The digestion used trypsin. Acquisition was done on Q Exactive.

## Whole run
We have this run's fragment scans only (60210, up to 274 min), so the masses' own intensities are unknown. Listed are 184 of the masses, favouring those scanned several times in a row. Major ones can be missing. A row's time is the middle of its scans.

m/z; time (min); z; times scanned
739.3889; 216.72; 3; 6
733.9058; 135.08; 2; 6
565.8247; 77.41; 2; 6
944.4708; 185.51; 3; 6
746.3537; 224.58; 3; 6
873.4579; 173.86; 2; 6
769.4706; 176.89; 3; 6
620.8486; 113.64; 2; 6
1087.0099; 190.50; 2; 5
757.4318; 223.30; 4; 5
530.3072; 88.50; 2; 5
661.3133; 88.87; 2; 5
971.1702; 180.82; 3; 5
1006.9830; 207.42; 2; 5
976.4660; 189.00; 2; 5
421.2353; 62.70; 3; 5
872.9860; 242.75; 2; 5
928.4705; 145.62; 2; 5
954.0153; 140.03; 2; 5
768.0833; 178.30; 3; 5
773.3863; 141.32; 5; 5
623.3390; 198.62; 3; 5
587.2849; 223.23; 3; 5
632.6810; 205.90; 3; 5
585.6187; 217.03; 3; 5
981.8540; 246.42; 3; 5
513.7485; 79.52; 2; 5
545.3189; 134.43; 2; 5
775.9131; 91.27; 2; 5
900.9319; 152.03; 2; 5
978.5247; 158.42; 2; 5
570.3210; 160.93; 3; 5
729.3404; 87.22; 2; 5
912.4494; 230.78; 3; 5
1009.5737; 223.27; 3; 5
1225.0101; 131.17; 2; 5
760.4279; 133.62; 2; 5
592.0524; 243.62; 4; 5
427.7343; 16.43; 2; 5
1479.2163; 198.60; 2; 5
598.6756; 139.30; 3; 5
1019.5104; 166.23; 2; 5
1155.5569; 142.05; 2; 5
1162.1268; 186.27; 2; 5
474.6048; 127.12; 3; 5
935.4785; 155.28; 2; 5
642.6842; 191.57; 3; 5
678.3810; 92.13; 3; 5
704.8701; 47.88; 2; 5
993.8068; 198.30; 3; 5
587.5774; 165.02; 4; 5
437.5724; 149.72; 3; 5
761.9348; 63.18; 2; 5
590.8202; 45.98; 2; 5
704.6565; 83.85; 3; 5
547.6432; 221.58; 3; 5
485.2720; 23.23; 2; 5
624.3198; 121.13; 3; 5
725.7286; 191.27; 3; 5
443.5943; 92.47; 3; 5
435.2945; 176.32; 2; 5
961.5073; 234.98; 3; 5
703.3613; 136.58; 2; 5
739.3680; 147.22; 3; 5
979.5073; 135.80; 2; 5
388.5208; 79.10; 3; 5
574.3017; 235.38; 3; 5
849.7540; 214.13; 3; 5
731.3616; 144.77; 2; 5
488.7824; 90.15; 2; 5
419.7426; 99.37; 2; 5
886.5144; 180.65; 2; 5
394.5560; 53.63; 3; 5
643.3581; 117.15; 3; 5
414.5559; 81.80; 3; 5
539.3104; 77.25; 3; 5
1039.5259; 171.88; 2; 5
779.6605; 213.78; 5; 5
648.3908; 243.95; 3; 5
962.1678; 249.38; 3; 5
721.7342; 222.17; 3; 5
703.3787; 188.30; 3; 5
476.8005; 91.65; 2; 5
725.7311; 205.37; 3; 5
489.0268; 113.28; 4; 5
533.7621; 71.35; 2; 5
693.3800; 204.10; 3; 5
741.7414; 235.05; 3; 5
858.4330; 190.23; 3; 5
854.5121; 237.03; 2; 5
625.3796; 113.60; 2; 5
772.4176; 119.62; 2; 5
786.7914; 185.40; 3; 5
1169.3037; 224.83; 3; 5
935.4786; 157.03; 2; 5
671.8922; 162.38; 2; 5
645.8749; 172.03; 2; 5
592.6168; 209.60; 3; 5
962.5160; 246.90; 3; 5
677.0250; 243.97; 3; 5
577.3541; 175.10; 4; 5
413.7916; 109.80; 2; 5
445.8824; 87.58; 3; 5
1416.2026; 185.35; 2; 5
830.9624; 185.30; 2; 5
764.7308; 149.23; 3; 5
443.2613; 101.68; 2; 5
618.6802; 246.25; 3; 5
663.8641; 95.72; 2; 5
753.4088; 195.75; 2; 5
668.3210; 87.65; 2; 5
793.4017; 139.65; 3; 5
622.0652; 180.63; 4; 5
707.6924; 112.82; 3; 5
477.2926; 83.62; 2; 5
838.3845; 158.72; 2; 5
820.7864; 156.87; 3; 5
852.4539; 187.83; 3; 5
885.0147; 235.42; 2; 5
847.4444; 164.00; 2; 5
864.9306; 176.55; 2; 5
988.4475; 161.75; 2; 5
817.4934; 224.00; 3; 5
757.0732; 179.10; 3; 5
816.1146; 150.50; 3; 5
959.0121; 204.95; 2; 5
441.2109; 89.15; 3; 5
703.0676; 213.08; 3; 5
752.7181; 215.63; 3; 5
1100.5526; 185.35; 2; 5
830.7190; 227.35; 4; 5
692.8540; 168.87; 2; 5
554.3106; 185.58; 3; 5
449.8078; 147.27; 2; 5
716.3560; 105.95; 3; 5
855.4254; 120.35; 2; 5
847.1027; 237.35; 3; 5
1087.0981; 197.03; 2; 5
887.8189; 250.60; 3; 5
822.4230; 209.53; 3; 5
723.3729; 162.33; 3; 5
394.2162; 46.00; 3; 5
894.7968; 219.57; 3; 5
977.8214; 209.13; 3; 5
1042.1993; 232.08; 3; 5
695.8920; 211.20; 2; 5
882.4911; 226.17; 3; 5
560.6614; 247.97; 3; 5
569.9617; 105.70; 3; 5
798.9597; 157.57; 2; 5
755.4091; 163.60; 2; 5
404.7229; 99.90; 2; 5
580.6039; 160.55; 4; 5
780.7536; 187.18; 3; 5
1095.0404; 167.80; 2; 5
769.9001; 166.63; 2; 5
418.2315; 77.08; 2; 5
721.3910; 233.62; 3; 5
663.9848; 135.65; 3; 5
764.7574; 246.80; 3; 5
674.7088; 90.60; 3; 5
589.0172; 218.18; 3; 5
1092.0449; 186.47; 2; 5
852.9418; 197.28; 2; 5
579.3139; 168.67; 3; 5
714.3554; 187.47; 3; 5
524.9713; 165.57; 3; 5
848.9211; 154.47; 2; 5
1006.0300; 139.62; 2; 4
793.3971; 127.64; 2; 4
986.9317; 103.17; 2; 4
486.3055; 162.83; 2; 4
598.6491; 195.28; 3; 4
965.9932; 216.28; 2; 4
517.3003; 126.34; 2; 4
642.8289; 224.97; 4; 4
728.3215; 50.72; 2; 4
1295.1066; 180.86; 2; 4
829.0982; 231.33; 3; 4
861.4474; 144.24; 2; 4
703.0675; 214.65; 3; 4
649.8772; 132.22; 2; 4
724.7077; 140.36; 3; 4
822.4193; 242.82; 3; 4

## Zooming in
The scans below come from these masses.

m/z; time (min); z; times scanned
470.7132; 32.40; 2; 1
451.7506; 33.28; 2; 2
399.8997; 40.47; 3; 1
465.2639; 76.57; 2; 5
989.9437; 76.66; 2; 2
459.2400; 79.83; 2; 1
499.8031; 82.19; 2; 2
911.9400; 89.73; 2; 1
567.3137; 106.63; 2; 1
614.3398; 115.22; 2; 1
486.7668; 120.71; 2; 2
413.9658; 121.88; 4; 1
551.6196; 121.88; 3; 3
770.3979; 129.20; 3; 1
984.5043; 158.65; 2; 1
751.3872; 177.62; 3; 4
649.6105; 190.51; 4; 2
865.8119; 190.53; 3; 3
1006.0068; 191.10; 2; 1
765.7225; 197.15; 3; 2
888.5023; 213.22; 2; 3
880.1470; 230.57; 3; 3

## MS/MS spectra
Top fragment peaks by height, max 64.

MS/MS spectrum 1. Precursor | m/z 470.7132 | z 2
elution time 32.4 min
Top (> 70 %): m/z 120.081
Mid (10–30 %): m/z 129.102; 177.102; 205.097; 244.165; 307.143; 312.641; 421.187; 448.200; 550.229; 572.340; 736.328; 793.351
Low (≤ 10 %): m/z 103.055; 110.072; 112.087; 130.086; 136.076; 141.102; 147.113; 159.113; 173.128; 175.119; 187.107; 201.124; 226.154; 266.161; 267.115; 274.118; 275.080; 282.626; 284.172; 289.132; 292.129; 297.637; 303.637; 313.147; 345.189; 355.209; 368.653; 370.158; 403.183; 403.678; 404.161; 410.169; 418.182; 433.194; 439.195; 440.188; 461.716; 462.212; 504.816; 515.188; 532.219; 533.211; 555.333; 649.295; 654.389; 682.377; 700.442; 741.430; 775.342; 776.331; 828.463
Top hit: FGSVENC[+57.0215]K
Confidence: firm
Other candidates: n/a
What each peak is: 147.11 -> y1, 307.14 -> y2, 421.19 -> y3, 550.23 -> y4, 649.30 -> y5, 736.33 -> y6, 793.35 -> y7, 205.10 -> b2, 292.13 -> b3, 129.10 -> y1-18, 130.09 -> y1-17, 289.13 -> y2-18, 404.16 -> y3-17, 532.22 -> y4-18, 775.34 -> y7-18, 776.33 -> y7-17, 274.12 -> b3-18, 177.10 -> a2, 159.11 -> SV-28 internal, 187.11 -> SV internal, 275.08 -> NC[+57.0215] internal, 120.08 -> Imm-F

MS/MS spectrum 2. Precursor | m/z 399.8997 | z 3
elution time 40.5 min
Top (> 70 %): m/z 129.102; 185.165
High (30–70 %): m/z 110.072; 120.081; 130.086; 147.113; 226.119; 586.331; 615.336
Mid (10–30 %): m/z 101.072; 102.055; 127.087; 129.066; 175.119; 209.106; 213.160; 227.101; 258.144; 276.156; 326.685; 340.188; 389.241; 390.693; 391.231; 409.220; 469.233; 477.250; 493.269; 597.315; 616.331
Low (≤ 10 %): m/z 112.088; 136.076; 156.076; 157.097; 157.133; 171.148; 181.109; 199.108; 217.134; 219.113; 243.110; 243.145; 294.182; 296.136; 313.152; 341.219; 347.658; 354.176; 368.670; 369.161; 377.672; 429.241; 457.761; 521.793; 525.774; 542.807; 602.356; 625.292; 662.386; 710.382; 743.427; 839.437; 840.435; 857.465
Top hit: LVGANKPELEK
Confidence: firm
Other candidates: n/a
What each peak is: 147.11 -> y1, 276.16 -> y2, 389.24 -> y3, 615.34 -> y5, 743.43 -> y6, 429.24 -> y7^2+, 493.27 -> y9^2+, 542.81 -> y10^2+, 213.16 -> b2, 341.22 -> b4, 129.10 -> y1-18, 130.09 -> y1-17, 258.14 -> y2-18, 185.17 -> a2, 101.07 -> GA-28 internal, 129.07 -> GA internal, 157.10 -> VG internal, 199.11 -> PE-28 internal, 227.10 -> PE internal, 243.11 -> GAN internal, 243.15 -> NK internal, 340.19 -> PEL internal, 469.23 -> PELE internal, 102.06 -> Imm-E

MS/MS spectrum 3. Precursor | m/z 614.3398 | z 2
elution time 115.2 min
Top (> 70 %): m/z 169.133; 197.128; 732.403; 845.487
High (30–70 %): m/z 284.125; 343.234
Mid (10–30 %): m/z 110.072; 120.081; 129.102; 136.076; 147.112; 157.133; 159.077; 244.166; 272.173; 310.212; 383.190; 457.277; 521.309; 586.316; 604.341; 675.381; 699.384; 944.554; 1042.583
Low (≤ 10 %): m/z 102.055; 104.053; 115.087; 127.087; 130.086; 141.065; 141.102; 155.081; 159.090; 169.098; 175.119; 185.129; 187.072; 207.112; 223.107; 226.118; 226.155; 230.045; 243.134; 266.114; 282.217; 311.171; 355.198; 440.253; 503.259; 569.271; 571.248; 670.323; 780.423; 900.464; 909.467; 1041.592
Top hit: DAPVIGAFNPVK
Confidence: firm
Other candidates: n/a
What each peak is: 147.11 -> y1, 343.23 -> y3, 457.28 -> y4, 604.34 -> y5, 675.38 -> y6, 732.40 -> y7, 845.49 -> y8, 944.55 -> y9, 1041.59 -> y10, 521.31 -> y10^2+, 187.07 -> b2, 284.13 -> b3, 383.19 -> b4, 129.10 -> y1-18, 130.09 -> y1-17, 440.25 -> y4-17, 266.11 -> b3-18, 159.08 -> a2, 355.20 -> a4, 141.10 -> AP-28 internal, 169.10 -> AP internal, 169.13 -> PV-28 internal, 197.13 -> PV internal, 310.21 -> PVI internal, 311.17 -> NPV internal, 120.08 -> Imm-F

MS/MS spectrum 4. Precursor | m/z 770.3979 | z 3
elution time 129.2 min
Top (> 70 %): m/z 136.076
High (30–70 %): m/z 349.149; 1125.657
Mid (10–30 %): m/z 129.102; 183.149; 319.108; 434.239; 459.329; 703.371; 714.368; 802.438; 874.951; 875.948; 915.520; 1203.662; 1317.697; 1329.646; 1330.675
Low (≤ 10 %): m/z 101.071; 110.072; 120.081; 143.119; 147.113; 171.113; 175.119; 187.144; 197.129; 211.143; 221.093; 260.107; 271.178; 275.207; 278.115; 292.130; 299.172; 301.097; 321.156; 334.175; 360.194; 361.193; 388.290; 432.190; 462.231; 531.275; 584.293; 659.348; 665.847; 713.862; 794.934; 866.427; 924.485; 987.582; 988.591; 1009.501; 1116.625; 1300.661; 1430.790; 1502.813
Top hit: GAYGIVC[+57.0215]SALNSETGE[+14.0157]QVAIKK
Confidence: fair
Other candidates: n/a
What each peak is: 147.11 -> y1, 275.21 -> y2, 388.29 -> y3, 459.33 -> y4, 987.58 -> y9, 1116.63 -> y10, 1203.66 -> y11, 1317.70 -> y12, 659.35 -> y12^2+, 1430.79 -> y13, 794.93 -> y15^2+, 874.95 -> y16^2+, 924.49 -> y17^2+, 292.13 -> b3, 349.15 -> b4, 462.23 -> b5, 129.10 -> y1-18, 1300.66 -> y12-17, 866.43 -> y16-17^2+, 101.07 -> a2, 321.16 -> a4, 434.24 -> a5, 143.12 -> GI-28 internal, 171.11 -> GI internal, 221.09 -> YG internal, 260.11 -> VC[+57.0215] internal, 299.17 -> ALN internal, 301.10 -> C[+57.0215]SA-18 internal, 319.11 -> C[+57.0215]SA internal, 334.18 -> YGI internal, 432.19 -> C[+57.0215]SAL internal, 136.08 -> Imm-Y, 988.59 -> y9 13C

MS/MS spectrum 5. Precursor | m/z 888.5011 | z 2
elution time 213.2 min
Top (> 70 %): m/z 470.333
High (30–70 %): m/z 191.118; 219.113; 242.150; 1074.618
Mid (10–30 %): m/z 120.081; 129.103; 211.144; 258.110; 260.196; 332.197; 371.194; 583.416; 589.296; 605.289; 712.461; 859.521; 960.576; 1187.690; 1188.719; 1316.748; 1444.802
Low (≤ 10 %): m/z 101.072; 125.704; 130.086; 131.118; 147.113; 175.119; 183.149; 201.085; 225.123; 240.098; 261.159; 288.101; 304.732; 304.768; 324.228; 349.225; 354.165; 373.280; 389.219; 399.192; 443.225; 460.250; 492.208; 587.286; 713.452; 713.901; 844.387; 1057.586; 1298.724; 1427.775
Top hit: AFLQEINTFELPLLK
Confidence: firm
Other candidates: n/a
What each peak is: 147.11 -> y1, 260.20 -> y2, 373.28 -> y3, 470.33 -> y4, 583.42 -> y5, 712.46 -> y6, 859.52 -> y7, 960.58 -> y8, 1074.62 -> y9, 1187.69 -> y10, 1316.75 -> y11, 1444.80 -> y12, 219.11 -> b2, 332.20 -> b3, 460.25 -> b4, 589.30 -> b5, 129.10 -> y1-18, 130.09 -> y1-17, 1057.59 -> y9-17, 1298.72 -> y11-18, 1427.78 -> y12-17, 713.90 -> y12-18^2+, 443.23 -> b4-17, 191.12 -> a2, 183.15 -> LP-28 internal, 211.14 -> LP internal, 240.10 -> QE-18 internal, 242.15 -> LQ internal, 258.11 -> QE internal, 261.16 -> FL internal, 324.23 -> LPL internal, 371.19 -> LQE internal, 389.22 -> FLQ internal, 492.21 -> NTFE internal, 101.07 -> Imm-Q, 120.08 -> Imm-F

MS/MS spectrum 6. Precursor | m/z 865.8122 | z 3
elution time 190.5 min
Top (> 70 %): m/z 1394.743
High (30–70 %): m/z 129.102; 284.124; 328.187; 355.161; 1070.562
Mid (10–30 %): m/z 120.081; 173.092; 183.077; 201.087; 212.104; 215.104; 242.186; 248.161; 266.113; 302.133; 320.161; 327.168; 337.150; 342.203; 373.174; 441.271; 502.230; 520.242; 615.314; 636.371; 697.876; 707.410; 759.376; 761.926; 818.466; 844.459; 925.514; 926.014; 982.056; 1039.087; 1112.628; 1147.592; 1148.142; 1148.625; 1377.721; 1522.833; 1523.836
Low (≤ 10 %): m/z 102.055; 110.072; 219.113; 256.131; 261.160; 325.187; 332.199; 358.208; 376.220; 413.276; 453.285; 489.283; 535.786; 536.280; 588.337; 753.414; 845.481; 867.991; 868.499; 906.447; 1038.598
Top hit: EATAFLLDVLKPNLPEHAFLQTK
Confidence: firm
Other candidates: n/a
What each peak is: 248.16 -> y2, 376.22 -> y3, 636.37 -> y5, 707.41 -> y6, 1070.56 -> y9, 535.79 -> y9^2+, 1394.74 -> y12, 697.88 -> y12^2+, 1522.83 -> y13, 761.93 -> y13^2+, 818.47 -> y14^2+, 925.51 -> y16^2+, 982.06 -> y17^2+, 1038.60 -> y18^2+, 201.09 -> b2, 302.13 -> b3, 373.17 -> b4, 520.24 -> b5, 129.10 -> y1-18, 358.21 -> y3-18, 1377.72 -> y12-17, 753.41 -> y13-17^2+, 183.08 -> b2-18, 284.12 -> b3-18, 355.16 -> b4-18, 502.23 -> b5-18, 615.31 -> b6-18, 102.06 -> a1, 173.09 -> a2, 212.10 -> PN internal, 215.10 -> DV internal, 219.11 -> AF internal, 242.19 -> LK internal, 261.16 -> FL internal, 320.16 -> TAF internal, 325.19 -> PNL internal, 328.19 -> LDV internal, 332.20 -> AFL internal, 342.20 -> LLD internal, 441.27 -> LLDV internal, 453.29 -> LKPN internal, 110.07 -> Imm-H, 120.08 -> Imm-F, 926.01 -> y16^2+ 13C, 1523.84 -> y13 13C

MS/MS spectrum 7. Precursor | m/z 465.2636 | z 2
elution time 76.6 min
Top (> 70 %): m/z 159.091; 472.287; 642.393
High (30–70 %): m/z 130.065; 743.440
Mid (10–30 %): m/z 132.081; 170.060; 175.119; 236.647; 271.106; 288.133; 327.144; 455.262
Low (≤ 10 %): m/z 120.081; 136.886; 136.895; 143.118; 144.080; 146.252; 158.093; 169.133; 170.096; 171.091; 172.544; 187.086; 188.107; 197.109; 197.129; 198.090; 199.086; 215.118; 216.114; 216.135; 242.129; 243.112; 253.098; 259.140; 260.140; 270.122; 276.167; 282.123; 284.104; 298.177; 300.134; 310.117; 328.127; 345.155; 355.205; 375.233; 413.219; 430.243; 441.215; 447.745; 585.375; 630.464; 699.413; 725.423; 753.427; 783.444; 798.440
Top hit: WTGIPVTR
Confidence: firm
Other candidates: n/a
What each peak is: 175.12 -> y1, 276.17 -> y2, 375.23 -> y3, 472.29 -> y4, 236.65 -> y4^2+, 585.38 -> y5, 642.39 -> y6, 743.44 -> y7, 288.13 -> b2, 345.16 -> b3, 158.09 -> y1-17, 259.14 -> y2-17, 455.26 -> y4-17, 725.42 -> y7-18, 270.12 -> b2-18, 327.14 -> b3-18, 260.14 -> a2, 169.13 -> PV-28 internal, 197.13 -> PV internal, 298.18 -> PVT internal, 159.09 -> Imm-W

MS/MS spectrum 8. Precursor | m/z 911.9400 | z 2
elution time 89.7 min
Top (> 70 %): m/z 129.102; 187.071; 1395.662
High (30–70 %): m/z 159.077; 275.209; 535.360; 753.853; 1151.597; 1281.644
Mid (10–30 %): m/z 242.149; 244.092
Top hit: GELQDESAEDDVFLKK
Confidence: tentative
Other candidates: GEIQDESAEDDVFLKK (tentative)
I/L variants: identical fragment masses.
What each peak is under the best match: 275.21 -> y2, 535.36 -> y4, 1151.60 -> y10, 1395.66 -> y12, 187.07 -> b2, 129.10 -> y1-18, 753.85 -> y13-17^2+, 159.08 -> a2, 242.15 -> LQ internal, 244.09 -> QD internal

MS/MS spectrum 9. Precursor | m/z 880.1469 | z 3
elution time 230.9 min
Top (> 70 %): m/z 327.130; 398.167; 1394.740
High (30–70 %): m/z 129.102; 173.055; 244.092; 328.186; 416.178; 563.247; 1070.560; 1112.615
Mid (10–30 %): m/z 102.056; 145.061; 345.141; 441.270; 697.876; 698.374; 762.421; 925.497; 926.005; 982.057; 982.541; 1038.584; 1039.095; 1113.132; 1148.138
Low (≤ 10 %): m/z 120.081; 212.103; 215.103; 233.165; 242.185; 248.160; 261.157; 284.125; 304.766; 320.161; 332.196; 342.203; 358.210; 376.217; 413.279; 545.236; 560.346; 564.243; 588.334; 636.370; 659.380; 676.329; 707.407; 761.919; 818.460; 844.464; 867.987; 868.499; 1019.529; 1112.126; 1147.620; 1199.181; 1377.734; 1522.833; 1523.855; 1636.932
Relative to scan 6, the neutral mass is about 43.00 Da heavier. The peaks in common include scan 6's y9, y12, y12^2+, y13, y13^2+, y14^2+, y17^2+ and y18^2+. Shifted by that mass: that scan's b2 to 244.09, b3 to 345.14, b4 to 416.18, b5 to 563.25.
Top hit: [+43.0058]-EATAFLLDVLKPNLPEHAFLQTK
Confidence: good
Other candidates: n/a
What each peak is: 248.16 -> y2, 376.22 -> y3, 636.37 -> y5, 707.41 -> y6, 844.46 -> y7, 1070.56 -> y9, 1394.74 -> y12, 697.88 -> y12^2+, 1522.83 -> y13, 761.92 -> y13^2+, 818.46 -> y14^2+, 867.99 -> y15^2+, 982.06 -> y17^2+, 1038.58 -> y18^2+, 1112.13 -> y19^2+, 173.06 -> b1, 244.09 -> b2, 345.14 -> b3, 416.18 -> b4, 563.25 -> b5, 676.33 -> b6, 129.10 -> y1-18, 358.21 -> y3-18, 327.13 -> b3-18, 398.17 -> b4-18, 545.24 -> b5-18, 145.06 -> a1, 212.10 -> PN internal, 215.10 -> DV internal, 233.17 -> FL-28 internal, 242.19 -> LK internal, 261.16 -> FL internal, 320.16 -> TAF internal, 328.19 -> LDV internal, 332.20 -> AFL internal, 342.20 -> LLD internal, 441.27 -> LLDV internal, 102.06 -> Imm-E, 120.08 -> Imm-F, 698.37 -> y12^2+ 13C, 1039.10 -> y18^2+ 13C

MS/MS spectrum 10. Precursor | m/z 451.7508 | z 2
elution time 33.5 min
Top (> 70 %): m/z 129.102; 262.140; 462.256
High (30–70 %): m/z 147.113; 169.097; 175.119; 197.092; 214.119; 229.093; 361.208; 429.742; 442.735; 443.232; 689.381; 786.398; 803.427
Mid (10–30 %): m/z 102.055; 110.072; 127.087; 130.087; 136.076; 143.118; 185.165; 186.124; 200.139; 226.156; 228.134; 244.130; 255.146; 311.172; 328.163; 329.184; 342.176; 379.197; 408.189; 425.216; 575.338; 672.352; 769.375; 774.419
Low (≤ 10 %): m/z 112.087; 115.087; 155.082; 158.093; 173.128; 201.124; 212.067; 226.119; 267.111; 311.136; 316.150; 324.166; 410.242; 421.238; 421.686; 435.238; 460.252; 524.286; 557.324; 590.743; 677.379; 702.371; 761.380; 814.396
Top hit: VNNITVDK
Confidence: firm
Other candidates: n/a
What each peak is: 147.11 -> y1, 262.14 -> y2, 361.21 -> y3, 462.26 -> y4, 575.34 -> y5, 689.38 -> y6, 803.43 -> y7, 214.12 -> b2, 328.16 -> b3, 129.10 -> y1-18, 130.09 -> y1-17, 244.13 -> y2-18, 557.32 -> y5-18, 672.35 -> y6-17, 786.40 -> y7-17, 197.09 -> b2-17, 311.14 -> b3-17, 524.29 -> b5-18, 186.12 -> a2, 173.13 -> TV-28 internal, 200.14 -> NI-28 internal, 201.12 -> TV internal, 228.13 -> NI internal, 229.09 -> NN internal, 311.17 -> NIT-18 internal, 316.15 -> TVD internal, 329.18 -> NIT internal, 342.18 -> NNI internal

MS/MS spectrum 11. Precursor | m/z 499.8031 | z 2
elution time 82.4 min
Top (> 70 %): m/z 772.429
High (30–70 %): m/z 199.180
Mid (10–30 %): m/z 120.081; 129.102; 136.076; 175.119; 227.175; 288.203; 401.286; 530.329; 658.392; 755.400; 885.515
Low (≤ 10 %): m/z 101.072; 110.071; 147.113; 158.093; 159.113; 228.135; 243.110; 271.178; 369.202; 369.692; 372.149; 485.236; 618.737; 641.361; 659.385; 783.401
Top hit: LLNQEILR
Confidence: firm
Other candidates: n/a
What each peak is: 175.12 -> y1, 288.20 -> y2, 401.29 -> y3, 530.33 -> y4, 658.39 -> y5, 772.43 -> y6, 885.52 -> y7, 227.18 -> b2, 158.09 -> y1-17, 271.18 -> y2-17, 641.36 -> y5-17, 755.40 -> y6-17, 199.18 -> a2, 228.14 -> LN internal, 243.11 -> NQ internal, 372.15 -> NQE internal, 485.24 -> LNQE internal, 101.07 -> Imm-Q

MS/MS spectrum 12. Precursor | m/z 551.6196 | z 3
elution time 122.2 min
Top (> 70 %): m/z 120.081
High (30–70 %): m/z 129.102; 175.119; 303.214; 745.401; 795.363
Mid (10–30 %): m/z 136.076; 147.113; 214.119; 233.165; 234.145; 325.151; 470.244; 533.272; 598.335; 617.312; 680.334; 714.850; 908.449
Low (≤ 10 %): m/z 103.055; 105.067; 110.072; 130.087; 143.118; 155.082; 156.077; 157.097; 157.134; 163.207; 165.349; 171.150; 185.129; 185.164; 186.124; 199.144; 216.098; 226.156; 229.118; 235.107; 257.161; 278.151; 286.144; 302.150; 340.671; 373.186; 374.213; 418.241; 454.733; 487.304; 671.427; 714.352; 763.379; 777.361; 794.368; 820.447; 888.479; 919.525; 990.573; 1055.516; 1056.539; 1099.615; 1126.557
Top hit: KPPGFAFIDFDDKR
Confidence: firm
Other candidates: n/a
What each peak is: 175.12 -> y1, 303.21 -> y2, 418.24 -> y3, 533.27 -> y4, 680.33 -> y5, 340.67 -> y5^2+, 795.36 -> y6, 908.45 -> y7, 454.73 -> y7^2+, 1055.52 -> y8, 1126.56 -> y9, 714.35 -> y12^2+, 226.16 -> b2, 598.34 -> b6, 745.40 -> b7, 777.36 -> y6-18, 105.07 -> b2-17^2+, 155.08 -> PG internal, 229.12 -> ID internal, 302.15 -> PGF internal, 373.19 -> PGFA internal, 617.31 -> PPGFAF internal, 120.08 -> Imm-F, 714.85 -> y12^2+ 13C

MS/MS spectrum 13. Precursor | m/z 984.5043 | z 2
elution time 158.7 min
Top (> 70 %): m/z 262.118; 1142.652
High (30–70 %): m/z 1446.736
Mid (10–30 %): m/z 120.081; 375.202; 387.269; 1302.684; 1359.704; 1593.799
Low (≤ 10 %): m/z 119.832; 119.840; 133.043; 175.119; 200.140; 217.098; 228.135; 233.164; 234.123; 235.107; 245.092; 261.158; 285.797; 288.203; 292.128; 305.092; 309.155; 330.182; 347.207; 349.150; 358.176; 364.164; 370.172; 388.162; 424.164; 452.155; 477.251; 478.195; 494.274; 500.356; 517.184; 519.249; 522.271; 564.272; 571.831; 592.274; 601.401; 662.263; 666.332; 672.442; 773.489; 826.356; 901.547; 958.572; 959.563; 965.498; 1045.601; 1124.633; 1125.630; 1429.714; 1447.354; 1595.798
Top hit: FNIFSGC[+57.0215]PSGQTATIVLR
Confidence: firm
Other candidates: n/a
What each peak is: 175.12 -> y1, 288.20 -> y2, 387.27 -> y3, 500.36 -> y4, 601.40 -> y5, 672.44 -> y6, 773.49 -> y7, 901.55 -> y8, 958.57 -> y9, 1045.60 -> y10, 1142.65 -> y11, 571.83 -> y11^2+, 1302.68 -> y12, 1359.70 -> y13, 1446.74 -> y14, 1593.80 -> y15, 262.12 -> b2, 375.20 -> b3, 522.27 -> b4, 826.36 -> b7, 1124.63 -> y11-18, 1125.63 -> y11-17, 1429.71 -> y14-17, 245.09 -> b2-17, 358.18 -> b3-17, 592.27 -> b5-17, 234.12 -> a2, 347.21 -> a3, 494.27 -> a4, 200.14 -> NI-28 internal, 217.10 -> FS-18 internal, 228.14 -> NI internal, 233.16 -> IF-28 internal, 235.11 -> FS internal, 261.16 -> IF internal, 292.13 -> FSG internal, 305.09 -> SGC[+57.0215] internal, 370.17 -> PSGQ internal, 120.08 -> Imm-F, 133.04 -> Imm-C(cam)

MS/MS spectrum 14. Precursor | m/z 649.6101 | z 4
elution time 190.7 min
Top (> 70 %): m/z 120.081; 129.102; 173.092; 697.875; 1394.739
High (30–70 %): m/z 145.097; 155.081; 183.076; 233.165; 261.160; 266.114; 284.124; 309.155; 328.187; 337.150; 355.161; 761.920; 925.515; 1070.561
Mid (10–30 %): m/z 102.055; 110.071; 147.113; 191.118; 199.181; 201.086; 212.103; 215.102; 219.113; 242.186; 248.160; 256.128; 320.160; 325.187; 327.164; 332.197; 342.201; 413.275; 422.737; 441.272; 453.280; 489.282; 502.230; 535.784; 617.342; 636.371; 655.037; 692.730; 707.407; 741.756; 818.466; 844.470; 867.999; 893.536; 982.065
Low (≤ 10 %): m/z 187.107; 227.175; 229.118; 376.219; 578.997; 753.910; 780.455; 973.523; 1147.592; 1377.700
Same neutral mass as scan 6, at another charge and at about the same time. Shared peaks include that scan's y6, y9, y9^2+, y12, y12^2+, y13^2+, y14^2+ and y16^2+.
Top hit: EATAFLLDVLKPNLPEHAFLQTK
Confidence: firm
Other candidates: n/a
What each peak is: 147.11 -> y1, 248.16 -> y2, 376.22 -> y3, 636.37 -> y5, 707.41 -> y6, 844.47 -> y7, 422.74 -> y7^2+, 1070.56 -> y9, 535.78 -> y9^2+, 1394.74 -> y12, 697.88 -> y12^2+, 761.92 -> y13^2+, 818.47 -> y14^2+, 868.00 -> y15^2+, 579.00 -> y15^3+, 925.52 -> y16^2+, 617.34 -> y16^3+, 655.04 -> y17^3+, 692.73 -> y18^3+, 741.76 -> y19^3+, 201.09 -> b2, 129.10 -> y1-18, 183.08 -> b2-18, 284.12 -> b3-18, 355.16 -> b4-18, 502.23 -> b5-18, 102.06 -> a1, 173.09 -> a2, 187.11 -> DV-28 internal, 191.12 -> AF-28 internal, 199.18 -> LL-28 internal, 212.10 -> PN internal, 215.10 -> DV internal, 219.11 -> AF internal, 227.18 -> LL internal, 229.12 -> LD internal, 233.17 -> FL-28 internal, 242.19 -> LK internal, 261.16 -> FL internal, 320.16 -> TAF internal, 325.19 -> PNL internal, 328.19 -> LDV internal, 332.20 -> AFL internal, 342.20 -> LLD internal, 441.27 -> LLDV internal, 453.28 -> LKPN internal, 110.07 -> Imm-H, 120.08 -> Imm-F

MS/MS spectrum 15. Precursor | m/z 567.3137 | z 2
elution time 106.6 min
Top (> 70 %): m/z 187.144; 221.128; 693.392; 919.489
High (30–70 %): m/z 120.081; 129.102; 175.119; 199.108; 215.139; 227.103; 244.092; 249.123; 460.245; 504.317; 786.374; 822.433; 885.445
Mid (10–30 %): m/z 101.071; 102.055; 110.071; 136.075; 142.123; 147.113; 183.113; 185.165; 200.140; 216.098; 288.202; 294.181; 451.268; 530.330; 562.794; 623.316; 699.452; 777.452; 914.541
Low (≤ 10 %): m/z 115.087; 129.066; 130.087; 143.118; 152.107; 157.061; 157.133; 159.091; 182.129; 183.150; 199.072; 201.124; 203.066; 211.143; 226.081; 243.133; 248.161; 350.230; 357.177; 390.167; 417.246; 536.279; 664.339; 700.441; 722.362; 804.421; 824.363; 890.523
Top hit: LTPEYLELR
Confidence: firm
Other candidates: n/a
What each peak is: 175.12 -> y1, 288.20 -> y2, 417.25 -> y3, 530.33 -> y4, 693.39 -> y5, 822.43 -> y6, 919.49 -> y7, 460.25 -> y7^2+, 215.14 -> b2, 804.42 -> y6-18, 294.18 -> b3-18, 187.14 -> a2, 390.17 -> PEY internal, 102.06 -> Imm-E, 136.08 -> Imm-Y

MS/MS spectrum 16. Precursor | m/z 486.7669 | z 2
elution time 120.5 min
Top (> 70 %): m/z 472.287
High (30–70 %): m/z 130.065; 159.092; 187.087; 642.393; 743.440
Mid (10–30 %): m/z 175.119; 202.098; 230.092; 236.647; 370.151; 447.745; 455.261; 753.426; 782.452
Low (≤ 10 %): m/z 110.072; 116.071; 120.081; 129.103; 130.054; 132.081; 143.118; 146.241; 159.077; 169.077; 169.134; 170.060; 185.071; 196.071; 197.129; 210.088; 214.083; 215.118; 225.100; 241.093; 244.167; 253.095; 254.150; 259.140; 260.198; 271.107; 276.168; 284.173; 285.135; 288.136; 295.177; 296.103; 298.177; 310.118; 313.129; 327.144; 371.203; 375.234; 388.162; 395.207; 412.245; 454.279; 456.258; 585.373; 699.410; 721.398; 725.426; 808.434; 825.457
Relative to scan 7, the neutral mass is about 43.01 Da heavier. Shared peaks include that scan's y1, y2, y3, y4, y4^2+, y5, y6 and y7. Shifted by that mass: that scan's b3 to 388.16.
Top hit: [+43.0058]-WTGIPVTR
Confidence: good
Other candidates: n/a
What each peak is: 175.12 -> y1, 276.17 -> y2, 375.23 -> y3, 472.29 -> y4, 236.65 -> y4^2+, 585.37 -> y5, 642.39 -> y6, 743.44 -> y7, 230.09 -> b1, 388.16 -> b3, 259.14 -> y2-17, 454.28 -> y4-18, 455.26 -> y4-17, 725.43 -> y7-18, 313.13 -> b2-18, 370.15 -> b3-18, 202.10 -> a1, 159.08 -> TG internal, 169.13 -> PV-28 internal, 197.13 -> PV internal, 298.18 -> PVT internal, 159.09 -> Imm-W

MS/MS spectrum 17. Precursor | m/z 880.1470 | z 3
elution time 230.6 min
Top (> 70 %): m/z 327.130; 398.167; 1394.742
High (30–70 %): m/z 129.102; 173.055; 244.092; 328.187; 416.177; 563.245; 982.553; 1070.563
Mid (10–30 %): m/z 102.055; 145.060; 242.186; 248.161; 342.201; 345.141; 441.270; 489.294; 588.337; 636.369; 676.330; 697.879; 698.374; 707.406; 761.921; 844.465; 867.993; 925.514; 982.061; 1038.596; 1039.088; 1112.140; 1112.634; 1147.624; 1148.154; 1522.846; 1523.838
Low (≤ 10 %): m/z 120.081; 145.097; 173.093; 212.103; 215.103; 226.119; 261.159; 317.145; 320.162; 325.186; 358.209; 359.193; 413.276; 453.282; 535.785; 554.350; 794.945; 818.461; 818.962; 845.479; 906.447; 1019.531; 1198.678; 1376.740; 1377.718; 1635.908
Same precursor as scan 9 and at about the same time. Recurring here: that scan's y12^2+, y13, y13^2+, y14^2+, y15^2+, y17^2+, y18^2+ and y19^2+.
Top hit: [+43.0058]-EATAFLLDVLKPNLPEHAFLQTK
Confidence: good
Other candidates: n/a
What each peak is: 248.16 -> y2, 636.37 -> y5, 707.41 -> y6, 844.47 -> y7, 1070.56 -> y9, 535.79 -> y9^2+, 1394.74 -> y12, 697.88 -> y12^2+, 1522.85 -> y13, 761.92 -> y13^2+, 1635.91 -> y14, 818.46 -> y14^2+, 867.99 -> y15^2+, 925.51 -> y16^2+, 982.06 -> y17^2+, 1038.60 -> y18^2+, 1112.14 -> y19^2+, 173.06 -> b1, 244.09 -> b2, 345.14 -> b3, 416.18 -> b4, 563.25 -> b5, 676.33 -> b6, 129.10 -> y1-18, 358.21 -> y3-18, 359.19 -> y3-17, 1376.74 -> y12-18, 1377.72 -> y12-17, 327.13 -> b3-18, 398.17 -> b4-18, 145.06 -> a1, 317.15 -> a3, 145.10 -> AT-28 internal, 173.09 -> AT internal, 212.10 -> PN internal, 215.10 -> DV internal, 242.19 -> LK internal, 261.16 -> FL internal, 320.16 -> TAF internal, 325.19 -> PNL internal, 328.19 -> LDV internal, 342.20 -> LLD internal, 441.27 -> LLDV internal, 453.28 -> LKPN internal, 102.06 -> Imm-E, 120.08 -> Imm-F, 818.96 -> y14^2+ 13C, 1039.09 -> y18^2+ 13C, 1112.63 -> y19^2+ 13C, 1523.84 -> y13 13C

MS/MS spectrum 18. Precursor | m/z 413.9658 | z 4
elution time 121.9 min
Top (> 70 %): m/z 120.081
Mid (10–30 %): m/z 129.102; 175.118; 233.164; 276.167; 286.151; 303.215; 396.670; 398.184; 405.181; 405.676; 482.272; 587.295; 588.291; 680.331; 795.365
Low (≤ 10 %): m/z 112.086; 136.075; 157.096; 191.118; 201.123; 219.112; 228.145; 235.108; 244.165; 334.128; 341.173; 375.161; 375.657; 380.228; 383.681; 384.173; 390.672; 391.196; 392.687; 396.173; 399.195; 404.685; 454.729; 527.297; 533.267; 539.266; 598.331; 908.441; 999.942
Same neutral mass as scan 12, in a different charge state and at about the same time. The peaks in common include scan 12's b6, y1, y2, y4, y5, y6, y7 and y7^2+.
Top hit: KPPGFAFIDFDDKR
Confidence: firm
Other candidates: n/a
What each peak is: 175.12 -> y1, 303.22 -> y2, 533.27 -> y4, 680.33 -> y5, 795.37 -> y6, 398.18 -> y6^2+, 908.44 -> y7, 454.73 -> y7^2+, 380.23 -> b4, 527.30 -> b5, 598.33 -> b6, 191.12 -> FA-28 internal, 219.11 -> FA internal, 112.09 -> Imm-R-17, 120.08 -> Imm-F

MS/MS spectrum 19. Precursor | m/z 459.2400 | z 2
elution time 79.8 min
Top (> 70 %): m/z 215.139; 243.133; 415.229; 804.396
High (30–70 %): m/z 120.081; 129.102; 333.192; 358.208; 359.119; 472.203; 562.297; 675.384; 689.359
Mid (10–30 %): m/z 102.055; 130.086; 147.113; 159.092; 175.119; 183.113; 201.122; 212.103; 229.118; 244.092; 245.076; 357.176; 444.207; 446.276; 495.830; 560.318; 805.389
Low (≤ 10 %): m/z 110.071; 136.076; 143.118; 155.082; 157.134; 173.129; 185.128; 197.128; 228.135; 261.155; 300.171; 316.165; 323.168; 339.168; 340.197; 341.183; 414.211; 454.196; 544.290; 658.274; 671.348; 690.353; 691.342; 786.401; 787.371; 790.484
Top hit: IDENLWK
Confidence: firm
Other candidates: n/a
What each peak is: 147.11 -> y1, 333.19 -> y2, 446.28 -> y3, 560.32 -> y4, 689.36 -> y5, 804.40 -> y6, 229.12 -> b2, 472.20 -> b4, 129.10 -> y1-18, 130.09 -> y1-17, 316.17 -> y2-17, 671.35 -> y5-18, 454.20 -> b4-18, 201.12 -> a2, 444.21 -> a4, 339.17 -> ENL-18 internal, 357.18 -> ENL internal, 359.12 -> DEN internal, 414.21 -> NLW internal, 102.06 -> Imm-E, 159.09 -> Imm-W
Another precursor seems to contribute: LEIFGPNK/2 at m/z 459.26, with 243.13 -> b2, 261.16 -> y2, 358.21 -> y3, 415.23 -> y4, 562.30 -> y5, 675.38 -> y6

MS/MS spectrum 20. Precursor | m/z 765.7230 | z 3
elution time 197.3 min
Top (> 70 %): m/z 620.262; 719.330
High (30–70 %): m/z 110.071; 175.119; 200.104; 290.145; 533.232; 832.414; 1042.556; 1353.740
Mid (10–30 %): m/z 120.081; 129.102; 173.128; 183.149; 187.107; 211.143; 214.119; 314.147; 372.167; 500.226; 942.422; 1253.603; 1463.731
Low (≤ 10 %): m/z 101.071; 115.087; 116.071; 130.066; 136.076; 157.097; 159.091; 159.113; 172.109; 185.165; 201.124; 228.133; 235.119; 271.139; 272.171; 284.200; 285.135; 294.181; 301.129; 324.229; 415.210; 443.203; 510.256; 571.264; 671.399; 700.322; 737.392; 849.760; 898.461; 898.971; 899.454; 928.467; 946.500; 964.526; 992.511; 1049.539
Top hit: [+43.0058]-GVNWASFHPTLPLIVSGADDR
Confidence: good
Other candidates: n/a
What each peak is: 175.12 -> y1, 290.15 -> y2, 533.23 -> y5, 620.26 -> y6, 719.33 -> y7, 832.41 -> y8, 1042.56 -> y10, 1353.74 -> y13, 898.46 -> y17^2+, 200.10 -> b2, 314.15 -> b3, 500.23 -> b4, 571.26 -> b5, 942.42 -> b8, 1253.60 -> b11, 1463.73 -> b13, 928.47 -> y9-17, 737.39 -> y14-17^2+, 172.11 -> a2, 159.11 -> VS-28 internal, 183.15 -> LP-28 internal, 187.11 -> VS internal, 211.14 -> LP internal, 214.12 -> VN internal, 235.12 -> HP internal, 285.14 -> FH internal, 301.13 -> NW internal, 324.23 -> LPL internal, 372.17 -> NWA internal, 443.20 -> ASFH internal, 110.07 -> Imm-H, 120.08 -> Imm-F, 159.09 -> Imm-W

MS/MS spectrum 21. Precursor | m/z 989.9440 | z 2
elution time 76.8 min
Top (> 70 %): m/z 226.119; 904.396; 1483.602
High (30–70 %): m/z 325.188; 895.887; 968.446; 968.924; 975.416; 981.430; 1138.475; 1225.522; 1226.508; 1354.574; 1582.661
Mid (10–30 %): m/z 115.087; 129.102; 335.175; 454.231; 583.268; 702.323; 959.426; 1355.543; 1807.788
Top hit: no reliable match

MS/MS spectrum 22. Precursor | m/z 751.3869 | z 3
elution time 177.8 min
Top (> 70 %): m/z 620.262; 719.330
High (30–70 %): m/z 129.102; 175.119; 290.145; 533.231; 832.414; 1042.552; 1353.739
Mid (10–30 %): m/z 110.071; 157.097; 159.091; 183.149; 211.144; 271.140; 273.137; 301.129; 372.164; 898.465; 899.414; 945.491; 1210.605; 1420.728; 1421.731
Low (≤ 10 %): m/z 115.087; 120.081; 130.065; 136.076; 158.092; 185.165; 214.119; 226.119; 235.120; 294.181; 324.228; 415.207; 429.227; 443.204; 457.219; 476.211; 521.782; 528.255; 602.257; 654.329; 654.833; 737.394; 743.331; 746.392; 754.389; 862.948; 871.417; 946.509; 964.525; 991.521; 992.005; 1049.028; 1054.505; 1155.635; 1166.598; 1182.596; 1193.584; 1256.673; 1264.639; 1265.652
Against scan 20, the neutral mass is about 43.01 Da lighter. Recurring here: that scan's y2, y5, y6, y7, y8, y10, y13 and y17^2+. Moved by the same mass: that scan's b2 to 157.10, b3 to 271.14, b4 to 457.22, b5 to 528.26, b8 to 899.41.
Top hit: GVNWASFHPTLPLIVSGADDR
Confidence: firm
Other candidates: n/a
What each peak is: 175.12 -> y1, 290.15 -> y2, 476.21 -> y4, 533.23 -> y5, 620.26 -> y6, 719.33 -> y7, 832.41 -> y8, 945.49 -> y9, 1042.55 -> y10, 521.78 -> y10^2+, 1155.64 -> y11, 1256.67 -> y12, 1353.74 -> y13, 862.95 -> y16^2+, 898.47 -> y17^2+, 157.10 -> b2, 271.14 -> b3, 457.22 -> b4, 528.26 -> b5, 899.41 -> b8, 1210.61 -> b11, 654.33 -> b12^2+, 1420.73 -> b13, 158.09 -> y1-17, 602.26 -> y6-18, 737.39 -> y14-17^2+, 129.10 -> a2, 429.23 -> a4, 871.42 -> a8, 1182.60 -> a11, 183.15 -> LP-28 internal, 211.14 -> LP internal, 214.12 -> VN internal, 235.12 -> HP internal, 273.14 -> NW-28 internal, 301.13 -> NW internal, 324.23 -> LPL internal, 372.16 -> NWA internal, 443.20 -> ASFH internal, 110.07 -> Imm-H, 120.08 -> Imm-F, 159.09 -> Imm-W, 1421.73 -> b13 13C

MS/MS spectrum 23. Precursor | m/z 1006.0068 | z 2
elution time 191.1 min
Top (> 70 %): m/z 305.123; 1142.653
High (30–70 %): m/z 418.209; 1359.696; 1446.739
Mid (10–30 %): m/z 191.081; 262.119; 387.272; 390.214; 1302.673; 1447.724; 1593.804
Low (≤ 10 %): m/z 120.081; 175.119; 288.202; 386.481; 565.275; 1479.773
Against scan 13, the neutral mass is about 43.01 Da heavier. Recurring here: scan 13's y1, y2, y3, y11, y12, y13, y14 and y15. Moved by the same mass: that scan's b2 to 305.12, b3 to 418.21, b4 to 565.28.
Top hit: [+43.0058]-FNIFSGC[+57.0215]PSGQTATIVLR
Confidence: good
Other candidates: n/a
What each peak is: 175.12 -> y1, 288.20 -> y2, 387.27 -> y3, 1142.65 -> y11, 1302.67 -> y12, 1359.70 -> y13, 1446.74 -> y14, 1593.80 -> y15, 191.08 -> b1, 305.12 -> b2, 418.21 -> b3, 565.28 -> b4, 390.21 -> a3, 120.08 -> Imm-F

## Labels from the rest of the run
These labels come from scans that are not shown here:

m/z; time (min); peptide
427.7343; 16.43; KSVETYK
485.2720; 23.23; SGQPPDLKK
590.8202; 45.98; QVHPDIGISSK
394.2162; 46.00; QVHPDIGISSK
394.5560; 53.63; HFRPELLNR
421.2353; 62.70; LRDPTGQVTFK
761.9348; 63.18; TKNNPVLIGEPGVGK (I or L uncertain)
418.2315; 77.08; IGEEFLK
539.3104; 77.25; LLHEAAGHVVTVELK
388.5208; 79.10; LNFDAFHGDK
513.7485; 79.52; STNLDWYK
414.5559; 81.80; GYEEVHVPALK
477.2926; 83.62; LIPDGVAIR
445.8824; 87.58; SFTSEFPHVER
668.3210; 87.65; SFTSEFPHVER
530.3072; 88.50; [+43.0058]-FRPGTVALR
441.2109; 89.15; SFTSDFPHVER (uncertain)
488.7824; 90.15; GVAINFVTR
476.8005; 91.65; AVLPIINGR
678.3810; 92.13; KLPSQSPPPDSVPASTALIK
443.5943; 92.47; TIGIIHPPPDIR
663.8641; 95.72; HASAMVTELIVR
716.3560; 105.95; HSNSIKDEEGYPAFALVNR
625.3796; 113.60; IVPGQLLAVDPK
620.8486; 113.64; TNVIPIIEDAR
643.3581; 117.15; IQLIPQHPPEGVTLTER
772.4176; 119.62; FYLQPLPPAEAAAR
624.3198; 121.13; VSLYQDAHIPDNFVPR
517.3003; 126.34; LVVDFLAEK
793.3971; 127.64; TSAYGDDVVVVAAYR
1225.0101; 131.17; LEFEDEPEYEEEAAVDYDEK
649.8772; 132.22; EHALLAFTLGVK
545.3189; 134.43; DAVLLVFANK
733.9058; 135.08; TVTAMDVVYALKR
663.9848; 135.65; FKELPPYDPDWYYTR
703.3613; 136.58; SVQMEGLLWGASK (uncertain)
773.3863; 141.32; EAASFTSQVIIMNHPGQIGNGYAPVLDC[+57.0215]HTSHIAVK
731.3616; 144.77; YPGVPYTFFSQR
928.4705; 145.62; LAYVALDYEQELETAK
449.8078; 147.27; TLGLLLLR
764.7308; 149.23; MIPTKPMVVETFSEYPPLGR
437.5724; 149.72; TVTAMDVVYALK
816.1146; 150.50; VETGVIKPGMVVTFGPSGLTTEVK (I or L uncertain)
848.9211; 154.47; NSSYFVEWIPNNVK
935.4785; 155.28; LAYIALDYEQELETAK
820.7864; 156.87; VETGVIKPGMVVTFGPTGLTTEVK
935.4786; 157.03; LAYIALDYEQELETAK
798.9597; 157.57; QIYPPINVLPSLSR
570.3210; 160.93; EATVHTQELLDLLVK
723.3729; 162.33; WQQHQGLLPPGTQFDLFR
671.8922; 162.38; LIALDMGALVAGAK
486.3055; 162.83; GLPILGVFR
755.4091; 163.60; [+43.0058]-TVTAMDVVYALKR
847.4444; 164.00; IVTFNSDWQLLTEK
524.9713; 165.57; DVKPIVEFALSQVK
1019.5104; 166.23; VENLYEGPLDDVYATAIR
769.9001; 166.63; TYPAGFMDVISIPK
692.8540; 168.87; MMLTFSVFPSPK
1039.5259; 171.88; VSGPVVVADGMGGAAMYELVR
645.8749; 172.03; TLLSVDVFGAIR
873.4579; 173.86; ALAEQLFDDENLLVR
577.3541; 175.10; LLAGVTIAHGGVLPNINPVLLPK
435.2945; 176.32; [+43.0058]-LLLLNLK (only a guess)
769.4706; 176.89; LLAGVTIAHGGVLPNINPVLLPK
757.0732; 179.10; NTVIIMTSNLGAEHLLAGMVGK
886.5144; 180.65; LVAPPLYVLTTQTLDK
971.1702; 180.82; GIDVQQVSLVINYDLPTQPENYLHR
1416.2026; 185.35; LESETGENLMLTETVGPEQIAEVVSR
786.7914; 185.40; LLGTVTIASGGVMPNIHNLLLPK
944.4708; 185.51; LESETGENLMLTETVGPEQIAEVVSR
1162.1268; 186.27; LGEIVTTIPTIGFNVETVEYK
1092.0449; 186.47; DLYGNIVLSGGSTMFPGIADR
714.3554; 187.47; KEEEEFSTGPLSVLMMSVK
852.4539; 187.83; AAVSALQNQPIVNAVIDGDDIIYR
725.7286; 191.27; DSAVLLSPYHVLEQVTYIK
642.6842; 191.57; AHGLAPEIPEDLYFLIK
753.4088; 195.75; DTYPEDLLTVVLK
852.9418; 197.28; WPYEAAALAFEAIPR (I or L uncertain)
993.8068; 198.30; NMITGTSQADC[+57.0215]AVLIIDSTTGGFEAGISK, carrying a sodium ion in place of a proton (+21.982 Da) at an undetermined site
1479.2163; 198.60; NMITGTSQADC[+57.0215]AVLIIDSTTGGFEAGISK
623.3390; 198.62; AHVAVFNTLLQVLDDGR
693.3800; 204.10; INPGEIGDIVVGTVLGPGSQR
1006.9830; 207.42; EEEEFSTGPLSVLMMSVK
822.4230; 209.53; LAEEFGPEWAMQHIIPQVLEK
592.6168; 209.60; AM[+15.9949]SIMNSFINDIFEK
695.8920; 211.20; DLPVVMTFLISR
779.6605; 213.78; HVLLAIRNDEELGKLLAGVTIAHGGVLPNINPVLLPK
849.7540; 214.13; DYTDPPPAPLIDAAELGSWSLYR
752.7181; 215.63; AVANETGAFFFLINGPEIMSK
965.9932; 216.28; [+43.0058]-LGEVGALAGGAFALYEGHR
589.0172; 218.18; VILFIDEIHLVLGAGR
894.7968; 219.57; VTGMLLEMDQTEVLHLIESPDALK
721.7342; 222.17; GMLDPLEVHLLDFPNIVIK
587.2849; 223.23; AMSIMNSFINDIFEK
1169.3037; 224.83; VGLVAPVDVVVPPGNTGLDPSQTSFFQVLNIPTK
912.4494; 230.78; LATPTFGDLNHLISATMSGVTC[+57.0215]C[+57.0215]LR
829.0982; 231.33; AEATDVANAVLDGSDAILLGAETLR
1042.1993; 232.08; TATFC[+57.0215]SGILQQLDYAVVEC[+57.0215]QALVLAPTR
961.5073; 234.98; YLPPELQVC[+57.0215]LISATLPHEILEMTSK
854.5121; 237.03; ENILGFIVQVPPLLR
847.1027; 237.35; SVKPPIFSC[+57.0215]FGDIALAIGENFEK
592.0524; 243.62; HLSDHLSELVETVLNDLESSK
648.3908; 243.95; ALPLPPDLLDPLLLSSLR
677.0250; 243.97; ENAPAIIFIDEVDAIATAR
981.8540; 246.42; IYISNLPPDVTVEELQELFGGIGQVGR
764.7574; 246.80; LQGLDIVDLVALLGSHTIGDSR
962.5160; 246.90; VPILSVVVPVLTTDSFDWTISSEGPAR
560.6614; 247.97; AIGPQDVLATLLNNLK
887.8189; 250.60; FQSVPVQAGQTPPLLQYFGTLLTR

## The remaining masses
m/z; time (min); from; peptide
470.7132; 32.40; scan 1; FGSVENC[+57.0215]K
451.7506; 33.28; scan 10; VNNITVDK
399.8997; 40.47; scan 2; LVGANKPELEK
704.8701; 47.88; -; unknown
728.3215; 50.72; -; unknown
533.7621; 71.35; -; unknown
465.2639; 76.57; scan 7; WTGIPVTR
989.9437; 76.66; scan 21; unknown
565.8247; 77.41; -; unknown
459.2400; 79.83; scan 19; IDENLWK
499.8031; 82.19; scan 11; LLNQEILR
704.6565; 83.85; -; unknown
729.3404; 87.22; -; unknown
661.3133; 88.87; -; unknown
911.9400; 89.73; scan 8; GELQDESAEDDVFLKK (I or L uncertain)
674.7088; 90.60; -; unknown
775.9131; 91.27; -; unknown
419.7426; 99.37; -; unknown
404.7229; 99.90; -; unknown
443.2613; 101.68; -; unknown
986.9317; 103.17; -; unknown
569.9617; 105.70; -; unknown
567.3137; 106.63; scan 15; LTPEYLELR
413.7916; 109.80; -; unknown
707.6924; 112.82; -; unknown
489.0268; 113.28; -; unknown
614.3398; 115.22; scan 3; DAPVIGAFNPVK
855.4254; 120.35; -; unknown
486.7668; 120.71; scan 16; [+43.0058]-WTGIPVTR
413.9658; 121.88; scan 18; KPPGFAFIDFDDKR
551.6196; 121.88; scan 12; KPPGFAFIDFDDKR
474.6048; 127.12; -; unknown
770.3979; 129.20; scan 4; GAYGIVC[+57.0215]SALNSETGE[+14.0157]QVAIKK (uncertain)
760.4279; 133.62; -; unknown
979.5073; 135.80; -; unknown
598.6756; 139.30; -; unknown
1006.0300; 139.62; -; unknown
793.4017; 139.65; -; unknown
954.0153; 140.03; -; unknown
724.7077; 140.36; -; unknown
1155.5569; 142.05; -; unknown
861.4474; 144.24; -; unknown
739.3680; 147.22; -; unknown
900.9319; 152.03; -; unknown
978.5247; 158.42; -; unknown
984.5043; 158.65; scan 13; FNIFSGC[+57.0215]PSGQTATIVLR
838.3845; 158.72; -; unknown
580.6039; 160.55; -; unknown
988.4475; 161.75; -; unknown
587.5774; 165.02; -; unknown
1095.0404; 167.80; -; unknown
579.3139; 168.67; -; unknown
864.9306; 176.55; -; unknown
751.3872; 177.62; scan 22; GVNWASFHPTLPLIVSGADDR
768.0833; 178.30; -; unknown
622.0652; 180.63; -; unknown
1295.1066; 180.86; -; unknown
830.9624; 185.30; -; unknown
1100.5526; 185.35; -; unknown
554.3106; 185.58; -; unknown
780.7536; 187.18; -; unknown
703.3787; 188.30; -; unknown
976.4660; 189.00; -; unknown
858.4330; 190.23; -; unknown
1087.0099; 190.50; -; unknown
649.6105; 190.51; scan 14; EATAFLLDVLKPNLPEHAFLQTK
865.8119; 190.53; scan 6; EATAFLLDVLKPNLPEHAFLQTK
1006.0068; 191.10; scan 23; [+43.0058]-FNIFSGC[+57.0215]PSGQTATIVLR
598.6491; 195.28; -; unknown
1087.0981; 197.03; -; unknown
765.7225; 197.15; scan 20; [+43.0058]-GVNWASFHPTLPLIVSGADDR
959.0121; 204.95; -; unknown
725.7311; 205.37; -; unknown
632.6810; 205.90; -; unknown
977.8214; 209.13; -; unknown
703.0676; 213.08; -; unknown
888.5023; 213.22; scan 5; AFLQEINTFELPLLK
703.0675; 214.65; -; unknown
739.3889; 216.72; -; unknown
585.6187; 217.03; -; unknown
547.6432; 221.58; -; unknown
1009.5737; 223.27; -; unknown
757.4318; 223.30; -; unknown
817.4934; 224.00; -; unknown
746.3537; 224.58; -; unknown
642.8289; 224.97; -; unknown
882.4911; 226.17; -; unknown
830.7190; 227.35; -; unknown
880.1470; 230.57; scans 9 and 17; [+43.0058]-EATAFLLDVLKPNLPEHAFLQTK
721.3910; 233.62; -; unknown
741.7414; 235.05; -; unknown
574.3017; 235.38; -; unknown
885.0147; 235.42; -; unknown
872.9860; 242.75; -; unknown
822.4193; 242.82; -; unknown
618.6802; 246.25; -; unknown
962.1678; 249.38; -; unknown